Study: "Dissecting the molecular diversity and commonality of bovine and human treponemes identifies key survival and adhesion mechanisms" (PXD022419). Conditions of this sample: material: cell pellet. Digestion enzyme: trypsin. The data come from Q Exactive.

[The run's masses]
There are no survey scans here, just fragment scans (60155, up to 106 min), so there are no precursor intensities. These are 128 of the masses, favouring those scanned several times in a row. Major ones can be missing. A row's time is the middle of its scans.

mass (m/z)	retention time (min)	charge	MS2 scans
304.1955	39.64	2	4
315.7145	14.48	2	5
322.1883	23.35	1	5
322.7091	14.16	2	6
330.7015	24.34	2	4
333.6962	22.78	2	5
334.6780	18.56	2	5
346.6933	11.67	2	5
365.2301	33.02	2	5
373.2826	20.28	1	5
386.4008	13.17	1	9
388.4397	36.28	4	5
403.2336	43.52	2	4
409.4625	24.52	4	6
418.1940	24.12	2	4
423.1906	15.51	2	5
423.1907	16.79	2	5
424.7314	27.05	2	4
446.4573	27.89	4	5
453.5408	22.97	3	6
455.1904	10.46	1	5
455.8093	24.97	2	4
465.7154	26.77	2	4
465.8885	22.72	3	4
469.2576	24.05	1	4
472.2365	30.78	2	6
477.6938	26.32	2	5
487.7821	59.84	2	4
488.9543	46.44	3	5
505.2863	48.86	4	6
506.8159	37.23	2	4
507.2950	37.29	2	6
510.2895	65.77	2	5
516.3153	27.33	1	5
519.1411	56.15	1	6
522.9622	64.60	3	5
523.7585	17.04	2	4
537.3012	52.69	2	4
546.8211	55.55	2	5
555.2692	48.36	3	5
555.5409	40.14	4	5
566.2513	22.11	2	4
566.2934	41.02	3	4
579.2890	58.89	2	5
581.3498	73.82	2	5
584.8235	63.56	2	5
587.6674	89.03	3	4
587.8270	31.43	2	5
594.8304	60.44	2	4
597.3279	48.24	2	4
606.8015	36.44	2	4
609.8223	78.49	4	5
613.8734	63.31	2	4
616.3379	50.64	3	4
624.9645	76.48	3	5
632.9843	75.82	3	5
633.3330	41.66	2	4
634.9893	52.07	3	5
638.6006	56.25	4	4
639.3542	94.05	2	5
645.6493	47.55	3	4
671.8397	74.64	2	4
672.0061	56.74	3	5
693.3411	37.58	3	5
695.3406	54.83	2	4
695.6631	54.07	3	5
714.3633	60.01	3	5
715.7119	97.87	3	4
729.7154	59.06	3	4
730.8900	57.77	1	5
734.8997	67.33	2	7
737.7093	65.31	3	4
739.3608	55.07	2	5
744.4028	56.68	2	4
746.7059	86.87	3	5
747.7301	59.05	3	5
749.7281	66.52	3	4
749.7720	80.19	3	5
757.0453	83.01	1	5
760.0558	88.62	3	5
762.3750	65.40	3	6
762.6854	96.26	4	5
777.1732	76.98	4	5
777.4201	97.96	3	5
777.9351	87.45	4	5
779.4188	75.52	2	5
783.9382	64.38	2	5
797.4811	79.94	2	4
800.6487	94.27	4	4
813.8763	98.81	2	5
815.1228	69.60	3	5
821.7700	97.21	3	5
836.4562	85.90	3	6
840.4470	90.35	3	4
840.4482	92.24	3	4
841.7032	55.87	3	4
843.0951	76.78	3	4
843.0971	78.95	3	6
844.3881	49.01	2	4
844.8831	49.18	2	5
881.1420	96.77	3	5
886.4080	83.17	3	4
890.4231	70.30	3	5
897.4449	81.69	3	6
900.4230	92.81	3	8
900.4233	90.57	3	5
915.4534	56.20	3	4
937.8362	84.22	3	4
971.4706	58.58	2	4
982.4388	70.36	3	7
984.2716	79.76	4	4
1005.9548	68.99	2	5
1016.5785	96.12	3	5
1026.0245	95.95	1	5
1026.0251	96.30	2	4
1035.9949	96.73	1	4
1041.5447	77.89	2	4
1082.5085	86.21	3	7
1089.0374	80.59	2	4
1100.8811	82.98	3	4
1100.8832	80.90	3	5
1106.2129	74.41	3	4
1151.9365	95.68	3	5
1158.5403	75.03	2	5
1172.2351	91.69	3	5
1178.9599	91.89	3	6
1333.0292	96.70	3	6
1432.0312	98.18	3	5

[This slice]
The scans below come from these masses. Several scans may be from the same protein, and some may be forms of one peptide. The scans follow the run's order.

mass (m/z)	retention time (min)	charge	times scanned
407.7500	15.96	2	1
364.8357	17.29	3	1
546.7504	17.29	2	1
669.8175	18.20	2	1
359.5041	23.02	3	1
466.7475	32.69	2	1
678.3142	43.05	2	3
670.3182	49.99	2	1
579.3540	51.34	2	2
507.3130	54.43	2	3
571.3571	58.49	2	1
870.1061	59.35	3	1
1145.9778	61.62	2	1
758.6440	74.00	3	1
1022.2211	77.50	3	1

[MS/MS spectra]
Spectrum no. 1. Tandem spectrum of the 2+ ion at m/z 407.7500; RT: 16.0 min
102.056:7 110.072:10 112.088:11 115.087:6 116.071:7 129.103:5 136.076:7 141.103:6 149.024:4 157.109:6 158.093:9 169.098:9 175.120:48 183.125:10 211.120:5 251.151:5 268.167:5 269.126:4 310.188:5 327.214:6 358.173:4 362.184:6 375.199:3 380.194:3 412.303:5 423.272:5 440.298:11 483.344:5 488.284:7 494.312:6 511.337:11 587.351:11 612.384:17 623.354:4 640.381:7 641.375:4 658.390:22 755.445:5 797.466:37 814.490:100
Call: RAVIAER
ID confidence: 99%
Source protein: Ion-translocating oxidoreductase complex subunit C (rnfC, A0A0B7GX01, Treponema phagedenis)
Peak annotations: 102.056 immonium E | 112.088 immonium R-NH3 | 157.109 y1-H2O | 158.093 y1-NH3 | 175.120 y1 | 211.120 b2-NH3 | 310.188 b3-NH3 | 327.214 b3 | 358.173 y3-NH3 | 375.199 y3 | 412.303 a4 | 423.272 b4-NH3 | 440.298 b4 | 483.344 a5 | 488.284 y4 | 494.312 b5-NH3 | 511.337 b5 | 587.351 y5 | 612.384 a6 | 623.354 b6-NH3 | 640.381 b6 | 658.390 y6 | 814.490 parent

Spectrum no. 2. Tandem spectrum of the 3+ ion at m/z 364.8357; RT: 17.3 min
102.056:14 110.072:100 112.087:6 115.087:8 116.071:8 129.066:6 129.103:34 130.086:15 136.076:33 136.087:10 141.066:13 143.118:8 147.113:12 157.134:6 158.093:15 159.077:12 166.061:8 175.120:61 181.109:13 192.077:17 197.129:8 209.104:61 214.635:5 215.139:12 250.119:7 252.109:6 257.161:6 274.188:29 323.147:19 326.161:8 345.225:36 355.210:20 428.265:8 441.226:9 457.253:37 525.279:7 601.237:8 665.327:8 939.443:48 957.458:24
Call: AHNYDM(+15.99)AVR
ID confidence: 99%
Source protein: Ion-translocating oxidoreductase complex subunit C (rnfC, A0A0B7GX01, Treponema phagedenis)
Peak annotations: 110.072 immonium H | 112.087 immonium R-NH3 | 136.076 immonium Y | 158.093 y1-NH3 | 175.120 y1 | 181.109 a2 | 209.104 b2 | 252.109 HN internal | 257.161 y2-NH3 | 274.188 y2 | 323.147 b3 | 345.225 y3 | 428.265 y4-CH4SO | 601.237 b5 | 957.458 y8-CH4SO

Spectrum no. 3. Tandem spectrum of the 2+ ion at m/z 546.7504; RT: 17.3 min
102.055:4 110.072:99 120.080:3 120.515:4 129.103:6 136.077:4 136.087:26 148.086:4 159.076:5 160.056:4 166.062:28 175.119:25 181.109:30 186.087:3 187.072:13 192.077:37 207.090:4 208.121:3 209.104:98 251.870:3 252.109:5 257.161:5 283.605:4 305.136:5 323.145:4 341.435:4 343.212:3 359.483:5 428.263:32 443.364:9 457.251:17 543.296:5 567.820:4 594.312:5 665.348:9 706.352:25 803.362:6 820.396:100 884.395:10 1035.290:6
The same neutral mass as scan 2, at another charge and at about the same time. Shared peaks include that scan's b2, b3 and y1.
Call: AHNYDM(+15.99)AVR
ID confidence: 90%
Source protein: Ion-translocating oxidoreductase complex subunit C (rnfC, A0A0B7GX01, Treponema phagedenis)
Peak annotations: 110.072 immonium H | 136.077 immonium Y | 175.119 y1 | 181.109 a2 | 209.104 b2 | 252.109 HN internal | 257.161 y2-NH3 | 305.136 b3-H2O | 323.145 b3 | 428.263 y4-CH4SO | 706.352 y6-CH4SO | 820.396 y7-CH4SO | 884.395 y7

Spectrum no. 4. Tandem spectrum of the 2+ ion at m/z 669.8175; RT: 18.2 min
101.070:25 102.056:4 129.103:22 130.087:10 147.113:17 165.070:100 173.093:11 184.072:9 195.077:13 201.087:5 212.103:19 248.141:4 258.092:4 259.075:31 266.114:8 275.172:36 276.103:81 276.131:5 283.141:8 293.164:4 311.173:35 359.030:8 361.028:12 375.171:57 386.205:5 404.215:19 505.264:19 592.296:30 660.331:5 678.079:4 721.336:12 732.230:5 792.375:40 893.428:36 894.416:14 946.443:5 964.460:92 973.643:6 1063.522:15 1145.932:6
Call: M(+15.99)QVATAESTEGAK
ID confidence: 99%
Source protein: Ion-translocating oxidoreductase complex subunit C (rnfC, A0A0B7GX01, Treponema phagedenis)
Peak annotations: 101.070 immonium Q | 102.056 immonium E | 129.103 y1-H2O | 130.087 y1-NH3 | 147.113 y1 | 173.093 AT internal | 201.087 AE internal | 212.103 b2-CH4SO | 258.092 b2-H2O | 259.075 b2-NH3 | 275.172 y3 | 276.103 b2 | 311.173 b3-CH4SO | 375.171 b3 | 386.205 y4-H2O | 404.215 y4 | 505.264 y5 | 592.296 y6 | 721.336 y7 | 792.375 y8 | 893.428 y9 | 946.443 y10-H2O | 964.460 y10 | 1063.522 y11

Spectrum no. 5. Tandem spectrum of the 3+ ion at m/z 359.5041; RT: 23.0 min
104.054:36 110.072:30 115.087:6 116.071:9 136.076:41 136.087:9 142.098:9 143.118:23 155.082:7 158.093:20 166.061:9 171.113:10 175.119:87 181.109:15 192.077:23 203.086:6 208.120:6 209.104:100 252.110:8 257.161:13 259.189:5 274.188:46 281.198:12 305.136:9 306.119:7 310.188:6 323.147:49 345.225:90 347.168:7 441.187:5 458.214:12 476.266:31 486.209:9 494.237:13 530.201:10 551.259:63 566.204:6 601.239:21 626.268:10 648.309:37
Relative to scan 2, the neutral mass is about 15.99 Da lighter. Recurring here: scan 2's b2, b3, b5, y1, y2 and y3.
Call: AHNYDMAVR
ID confidence: 99%
Source protein: Ion-translocating oxidoreductase complex subunit C (rnfC, A0A0B7GX01, Treponema phagedenis)
Peak annotations: 104.054 immonium M | 110.072 immonium H | 136.076 immonium Y | 143.118 AV-CO internal | 158.093 y1-NH3 | 171.113 AV internal | 175.119 y1 | 181.109 a2 | 203.086 MA internal | 209.104 b2 | 252.110 HN internal | 257.161 y2-NH3 | 274.188 y2 | 305.136 b3-H2O | 306.119 b3-NH3 | 323.147 b3 | 345.225 y3 | 458.214 a4 | 476.266 y4 | 486.209 b4 | 530.201 HNYD internal | 601.239 b5
Likely also present: APGFGDR/2 at m/z 360.18, with 347.168 y3 | 494.237 y4 | 551.259 y5 | 648.309 y6

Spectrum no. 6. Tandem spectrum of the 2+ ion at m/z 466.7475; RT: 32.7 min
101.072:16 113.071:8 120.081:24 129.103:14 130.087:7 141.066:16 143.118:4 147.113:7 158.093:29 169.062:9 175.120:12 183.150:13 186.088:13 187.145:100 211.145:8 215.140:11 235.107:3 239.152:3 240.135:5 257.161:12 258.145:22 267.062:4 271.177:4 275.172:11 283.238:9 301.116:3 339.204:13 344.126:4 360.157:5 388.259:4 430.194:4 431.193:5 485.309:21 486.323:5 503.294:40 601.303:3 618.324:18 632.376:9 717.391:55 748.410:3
Call: NADFPIQK
ID confidence: 99%
Source protein: Ion-translocating oxidoreductase complex subunit C (rnfC, A0A0B7GX01, Treponema phagedenis)
Peak annotations: 101.072 immonium Q | 120.081 immonium F | 129.103 y1-H2O | 130.087 y1-NH3 | 147.113 y1 | 158.093 a2 | 169.062 b2-NH3 | 186.088 b2 | 257.161 y2-H2O | 258.145 y2-NH3 | 275.172 y2 | 301.116 b3 | 339.204 PIQ internal | 360.157 DFP internal | 388.259 y3 | 431.193 ADFP internal | 485.309 y4 | 632.376 y5

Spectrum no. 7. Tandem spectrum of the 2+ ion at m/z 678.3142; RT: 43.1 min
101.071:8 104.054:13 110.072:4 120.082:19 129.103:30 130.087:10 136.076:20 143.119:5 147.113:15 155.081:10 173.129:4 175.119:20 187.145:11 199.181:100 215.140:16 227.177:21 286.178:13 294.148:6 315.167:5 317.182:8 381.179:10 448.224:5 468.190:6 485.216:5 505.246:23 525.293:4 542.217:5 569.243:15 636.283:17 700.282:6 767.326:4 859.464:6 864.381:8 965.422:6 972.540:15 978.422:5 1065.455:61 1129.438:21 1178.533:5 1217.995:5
Call: IISGGPMMGMSM(+15.99)K
ID confidence: 98%
Source protein: Ion-translocating oxidoreductase complex subunit C (rnfC, A0A0B7GX01, Treponema phagedenis)
Peak annotations: 104.054 immonium M | 129.103 y1-H2O | 130.087 y1-NH3 | 147.113 y1 | 199.181 a2 | 227.177 b2 | 294.148 y2 | 315.167 ISGG internal | 317.182 y3-CH4SO | 381.179 y3 | 448.224 y4-CH4SO | 505.246 y5-CH4SO | 569.243 y5 | 636.283 y6-CH4SO | 700.282 y6 | 767.326 y7-CH4SO | 864.381 y8-CH4SO | 978.422 y10-CH4SO | 1065.455 y11-CH4SO | 1129.438 y11 | 1178.533 y12-CH4SO

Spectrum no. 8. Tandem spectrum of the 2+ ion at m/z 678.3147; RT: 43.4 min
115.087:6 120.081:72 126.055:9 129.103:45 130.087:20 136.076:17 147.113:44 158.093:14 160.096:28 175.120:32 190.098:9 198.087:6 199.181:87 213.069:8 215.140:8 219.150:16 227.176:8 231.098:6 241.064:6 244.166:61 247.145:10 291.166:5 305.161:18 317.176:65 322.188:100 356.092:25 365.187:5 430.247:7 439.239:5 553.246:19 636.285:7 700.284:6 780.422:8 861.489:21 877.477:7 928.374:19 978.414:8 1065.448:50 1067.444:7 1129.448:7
The same precursor as scan 7 and at about the same time. A modification may sit on another residue here, which would move the fragments between the two sites. The peaks in common include scan 7's b2, y1, y6 and y11.
Call: IISGGPMM(+15.99)GMSMK
ID confidence: 90%
Could also be: IISGGPM(+15.99)MGMSMK, 5%
Source protein: Ion-translocating oxidoreductase complex subunit C (rnfC, A0A0B7GX01, Treponema phagedenis)
Peak annotations, taking the likeliest candidate: 129.103 y1-H2O | 130.087 y1-NH3 | 147.113 y1 | 199.181 a2 | 227.176 b2 | 365.187 y3 | 553.246 y5 | 636.285 y6-CH4SO | 700.284 y6 | 928.374 y8 | 1065.448 y11-CH4SO | 1129.448 y11

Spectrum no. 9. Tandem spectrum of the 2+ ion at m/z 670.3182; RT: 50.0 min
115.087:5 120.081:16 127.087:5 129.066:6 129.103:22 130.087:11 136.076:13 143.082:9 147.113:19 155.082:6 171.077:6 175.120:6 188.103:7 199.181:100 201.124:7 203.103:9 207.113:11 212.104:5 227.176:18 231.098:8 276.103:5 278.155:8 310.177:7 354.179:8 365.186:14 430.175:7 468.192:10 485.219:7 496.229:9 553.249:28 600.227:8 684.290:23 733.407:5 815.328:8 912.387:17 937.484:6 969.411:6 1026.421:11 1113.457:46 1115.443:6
Against scan 7, the neutral mass is about 15.99 Da lighter. Shared peaks include that scan's b2 and y1. Shifted by that mass: that scan's y2 to 278.155, y3 to 365.186, y5 to 553.249, y6 to 684.290, y11 to 1113.457.
Call: IISGGPMMGMSMK
ID confidence: 99%
Source protein: Ion-translocating oxidoreductase complex subunit C (rnfC, A0A0B7GX01, Treponema phagedenis)
Peak annotations: 127.087 GP-CO internal | 129.103 y1-H2O | 130.087 y1-NH3 | 147.113 y1 | 155.082 GP internal | 199.181 a2 | 201.124 IS internal | 212.104 GGP internal | 227.176 b2 | 276.103 GMS internal | 278.155 y2 | 365.186 y3 | 496.229 y4 | 553.249 y5 | 684.290 y6 | 815.328 y7 | 912.387 y8 | 969.411 y9 | 1026.421 y10 | 1113.457 y11

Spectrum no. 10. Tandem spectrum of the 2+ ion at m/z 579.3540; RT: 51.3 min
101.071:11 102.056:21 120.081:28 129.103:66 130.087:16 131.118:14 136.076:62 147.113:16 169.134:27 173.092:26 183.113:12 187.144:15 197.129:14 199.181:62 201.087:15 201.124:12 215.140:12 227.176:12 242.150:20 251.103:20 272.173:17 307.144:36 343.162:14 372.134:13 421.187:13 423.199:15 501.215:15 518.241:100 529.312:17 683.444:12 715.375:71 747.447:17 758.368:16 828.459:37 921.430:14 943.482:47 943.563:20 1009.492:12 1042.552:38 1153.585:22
Call: LTPVLM(+15.99)VGALK
ID confidence: 90%
Source protein: Ion-translocating oxidoreductase complex subunit C (rnfC, A0A0B7GX01, Treponema phagedenis)
Peak annotations: 129.103 y1-H2O | 130.087 y1-NH3 | 147.113 y1 | 187.144 a2 | 197.129 b2-H2O | 215.140 b2 | 683.444 y7-CH4SO | 747.447 y7 | 943.563 y9
Likely also present: AENSDKLYILQVDIGEEKPR/4 at m/z 580.06, with 201.087 b2 | 272.173 y2 | 529.312 y4 | 715.375 y6 | 758.368 b7 | 828.459 y7 | 921.430 b8 | 943.482 y8 | 1042.552 y9

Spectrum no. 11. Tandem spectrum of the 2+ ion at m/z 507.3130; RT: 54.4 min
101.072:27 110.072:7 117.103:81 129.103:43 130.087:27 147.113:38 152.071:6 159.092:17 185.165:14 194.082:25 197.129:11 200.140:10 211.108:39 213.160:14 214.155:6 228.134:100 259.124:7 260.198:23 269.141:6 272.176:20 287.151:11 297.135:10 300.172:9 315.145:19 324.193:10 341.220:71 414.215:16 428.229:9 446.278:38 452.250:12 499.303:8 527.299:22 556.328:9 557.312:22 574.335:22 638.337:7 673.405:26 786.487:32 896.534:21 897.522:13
Call: VQLVQWIK
ID confidence: 99%
Source protein: Ion-translocating oxidoreductase complex subunit C (rnfC, A0A0B7GX01, Treponema phagedenis)
Peak annotations: 101.072 immonium Q | 129.103 y1-H2O | 130.087 y1-NH3 | 147.113 y1 | 159.092 immonium W | 185.165 LV-CO internal | 200.140 a2 | 211.108 b2-NH3 | 213.160 LV internal | 228.134 b2 | 260.198 y2 | 272.176 WI-CO internal | 287.151 QW-CO internal | 300.172 WI internal | 315.145 QW internal | 324.193 b3-NH3 | 341.220 b3 | 414.215 VQW internal | 428.229 QWI internal | 446.278 y3 | 527.299 LVQW internal | 556.328 y4-H2O | 557.312 y4-NH3 | 574.335 y4 | 673.405 y5 | 786.487 y6 | 897.522 y7-NH3

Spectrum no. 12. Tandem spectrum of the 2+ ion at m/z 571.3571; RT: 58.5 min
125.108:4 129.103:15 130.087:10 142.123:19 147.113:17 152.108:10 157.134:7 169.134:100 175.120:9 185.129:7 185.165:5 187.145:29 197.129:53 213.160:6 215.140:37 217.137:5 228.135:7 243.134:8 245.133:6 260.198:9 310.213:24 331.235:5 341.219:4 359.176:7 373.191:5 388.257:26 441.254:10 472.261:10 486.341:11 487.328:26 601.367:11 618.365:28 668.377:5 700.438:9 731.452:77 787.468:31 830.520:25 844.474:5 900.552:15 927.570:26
Compared with scan 10, the neutral mass is about 15.99 Da lighter. Shared peaks include that scan's b2 and y1. Shifted by that mass: that scan's y7 to 731.452, y9 to 927.570.
Call: LTPVLMVGALK
ID confidence: 99%
Source protein: Ion-translocating oxidoreductase complex subunit C (rnfC, A0A0B7GX01, Treponema phagedenis)
Peak annotations: 129.103 y1-H2O | 130.087 y1-NH3 | 147.113 y1 | 157.134 AL-CO internal | 185.129 AL internal | 185.165 VL-CO internal | 187.145 a2 | 197.129 b2-H2O | 213.160 VL internal | 215.140 b2 | 217.137 LM-CO internal | 228.135 VGA internal | 245.133 LM internal | 260.198 y2 | 310.213 PVL internal | 331.235 y3 | 341.219 VGAL internal | 359.176 MVGA internal | 388.257 y4 | 441.254 PVLM internal | 487.328 y5 | 618.365 y6 | 731.452 y7 | 830.520 y8 | 927.570 y9
Likely also present: EIISVDLVVR/2 at m/z 571.84, with 175.120 y1 | 243.134 b2 | 486.341 y4 | 601.367 y5 | 700.438 y6 | 787.468 y7 | 900.552 y8

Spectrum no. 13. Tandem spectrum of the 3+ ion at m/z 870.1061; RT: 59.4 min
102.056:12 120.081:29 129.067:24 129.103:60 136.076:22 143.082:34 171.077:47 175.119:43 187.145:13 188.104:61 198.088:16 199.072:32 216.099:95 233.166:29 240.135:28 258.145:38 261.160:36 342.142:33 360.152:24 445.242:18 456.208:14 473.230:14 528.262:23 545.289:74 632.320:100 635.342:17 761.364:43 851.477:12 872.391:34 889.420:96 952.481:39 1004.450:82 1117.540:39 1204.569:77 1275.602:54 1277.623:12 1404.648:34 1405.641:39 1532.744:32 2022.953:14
Call: NTSGILFLTEKEASLDQESPC(+57.02)IR
ID confidence: 99%
Source protein: Ion-translocating oxidoreductase complex subunit C (rnfC, A0A0B7GX01, Treponema phagedenis)
Peak annotations: 102.056 immonium E | 120.081 immonium F | 175.119 y1 | 188.104 a2 | 198.088 b2-H2O | 199.072 b2-NH3 | 216.099 b2 | 233.166 LF-CO internal | 240.135 EK-H2O internal | 258.145 EK internal | 261.160 LF internal | 342.142 b4-H2O | 360.152 b4 | 456.208 b5-NH3 | 528.262 y4-NH3 | 545.289 y4 | 632.320 y5 | 761.364 y6 | 872.391 y7-NH3 | 889.420 y7 | 1004.450 y8 | 1117.540 y9 | 1204.569 y10 | 1275.602 y11 | 1404.648 y12 | 1405.641 y12 M+1 | 1532.744 y13

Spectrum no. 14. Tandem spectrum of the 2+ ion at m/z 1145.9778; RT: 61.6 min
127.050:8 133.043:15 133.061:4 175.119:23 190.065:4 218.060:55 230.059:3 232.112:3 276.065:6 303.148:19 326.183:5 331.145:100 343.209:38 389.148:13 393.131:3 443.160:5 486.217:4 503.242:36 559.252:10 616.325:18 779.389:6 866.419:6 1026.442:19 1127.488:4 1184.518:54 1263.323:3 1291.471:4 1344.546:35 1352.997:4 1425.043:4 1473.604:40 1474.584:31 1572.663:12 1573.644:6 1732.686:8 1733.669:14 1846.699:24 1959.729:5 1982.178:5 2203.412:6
Call: C(+57.02)GLLDC(+57.02)VEC(+57.02)GTC(+57.02)SYIC(+57.02)PAR
ID confidence: 99%
Source protein: Ion-translocating oxidoreductase complex subunit C (rnfC, A0A0B7GX01, Treponema phagedenis)
Peak annotations: 133.043 a1 | 175.119 y1 | 190.065 a2 | 218.060 b2 | 276.065 DC(+57.02) internal | 303.148 a3 | 326.183 y3-NH3 | 331.145 b3 | 343.209 y3 | 389.148 LDC(+57.02) internal | 486.217 y4-NH3 | 503.242 y4 | 559.252 b5 | 616.325 y5 | 779.389 y6 | 866.419 y7 | 1026.442 y8 | 1127.488 y9 | 1184.518 y10 | 1344.546 y11 | 1473.604 y12 | 1572.663 y13 | 1732.686 y14

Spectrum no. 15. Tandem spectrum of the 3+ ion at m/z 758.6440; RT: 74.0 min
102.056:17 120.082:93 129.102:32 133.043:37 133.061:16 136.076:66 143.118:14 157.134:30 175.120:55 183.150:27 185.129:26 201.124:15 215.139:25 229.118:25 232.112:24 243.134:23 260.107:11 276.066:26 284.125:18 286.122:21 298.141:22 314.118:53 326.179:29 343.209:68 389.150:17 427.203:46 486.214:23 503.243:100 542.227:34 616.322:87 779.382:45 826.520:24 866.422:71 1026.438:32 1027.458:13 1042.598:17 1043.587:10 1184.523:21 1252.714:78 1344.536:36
Against scan 14, the neutral mass is about 17.03 Da lighter. Shared peaks include that scan's y3, y4, y5, y6, y7, y8, y10 and y11. Moved by the same mass: scan 14's b3 to 314.118, b5 to 542.227.
Call: C(+39.99)GLLDC(+57.02)VEC(+57.02)GTC(+57.02)SYIC(+57.02)PAR
ID confidence: 70%
Source protein: Ion-translocating oxidoreductase complex subunit C (rnfC, A0A0B7GX01, Treponema phagedenis), if the peptide is right
Peak annotations: 102.056 immonium E | 133.043 immonium C(cam) | 136.076 immonium Y | 175.120 y1 | 201.124 LD-CO internal | 229.118 LD internal | 232.112 C(+57.02)V-CO internal | 260.107 C(+57.02)V internal | 276.066 DC(+57.02) internal | 286.122 a3 | 314.118 b3 | 326.179 y3-NH3 | 343.209 y3 | 389.150 LDC(+57.02) internal | 427.203 b4 | 486.214 y4-NH3 | 503.243 y4 | 542.227 b5 | 616.322 y5 | 779.382 y6 | 866.422 y7 | 1026.438 y8 | 1184.523 y10 | 1344.536 y11

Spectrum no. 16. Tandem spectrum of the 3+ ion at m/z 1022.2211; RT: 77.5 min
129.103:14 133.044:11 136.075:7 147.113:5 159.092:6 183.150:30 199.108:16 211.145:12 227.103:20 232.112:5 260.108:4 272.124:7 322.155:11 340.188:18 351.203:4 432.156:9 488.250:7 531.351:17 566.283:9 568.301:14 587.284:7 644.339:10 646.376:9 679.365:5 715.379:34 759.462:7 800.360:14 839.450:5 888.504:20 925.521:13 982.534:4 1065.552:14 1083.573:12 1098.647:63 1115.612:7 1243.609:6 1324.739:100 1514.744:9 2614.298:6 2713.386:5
Call: KPFN(+0.98)GVAPIGTC(+57.02)VGDLIPEPIELDTGIIK
ID confidence: 95%
Source protein: Ion-translocating oxidoreductase complex subunit C (rnfC, A0A0B7GX01, Treponema phagedenis)
Peak annotations: 129.103 y1-H2O | 133.044 immonium C(cam) | 147.113 y1 | 183.150 PI-CO internal | 199.108 PE-CO internal | 211.145 PI internal | 227.103 PE internal | 232.112 C(+57.02)V-CO internal | 260.108 C(+57.02)V internal | 272.124 N(+0.98)GV internal | 340.188 IPE internal | 432.156 C(+57.02)VGD internal | 488.250 b4 | 531.351 y5 | 566.283 PEPIE internal | 568.301 PIELD internal | 587.284 PFN(+0.98)GVA internal | 644.339 b6 | 646.376 y6 | 679.365 PEPIEL internal | 715.379 b7 | 759.462 y7 | 888.504 y8 | 925.521 b9 | 982.534 b10 | 1083.573 b11 | 1098.647 y10 | 1243.609 b12 | 1324.739 y12 | 1514.744 b15

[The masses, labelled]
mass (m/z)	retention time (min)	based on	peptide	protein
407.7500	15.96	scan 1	RAVIAER	rnfC
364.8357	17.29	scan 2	AHNYDM(+15.99)AVR	rnfC
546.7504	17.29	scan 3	AHNYDM(+15.99)AVR	rnfC
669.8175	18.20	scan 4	M(+15.99)QVATAESTEGAK	rnfC
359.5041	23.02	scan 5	AHNYDMAVR	rnfC
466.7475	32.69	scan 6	NADFPIQK	rnfC
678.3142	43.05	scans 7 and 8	IISGGPMMGMSM(+15.99)K	rnfC
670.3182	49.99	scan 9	IISGGPMMGMSMK	rnfC
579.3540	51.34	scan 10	LTPVLM(+15.99)VGALK	rnfC
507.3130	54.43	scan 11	VQLVQWIK	rnfC
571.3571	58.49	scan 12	LTPVLMVGALK	rnfC
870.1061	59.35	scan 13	NTSGILFLTEKEASLDQESPC(+57.02)IR	rnfC
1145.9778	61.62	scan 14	C(+57.02)GLLDC(+57.02)VEC(+57.02)GTC(+57.02)SYIC(+57.02)PAR	rnfC
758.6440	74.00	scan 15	C(+39.99)GLLDC(+57.02)VEC(+57.02)GTC(+57.02)SYIC(+57.02)PAR (uncertain)	rnfC, if the peptide is right
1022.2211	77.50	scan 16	KPFN(+0.98)GVAPIGTC(+57.02)VGDLIPEPIELDTGIIK	rnfC

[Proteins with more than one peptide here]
- Scans 1, 2, 3, 4, 5, 6, 7, 8, 9, 10, 11, 12, 13, 14 and 16: 10 peptides of Ion-translocating oxidoreductase complex subunit C (rnfC, A0A0B7GX01, Treponema phagedenis). These scans cover residues 304-376, 388-434, 438-444 and 461-473 of its 473 residues. Scan 15 may belong here too.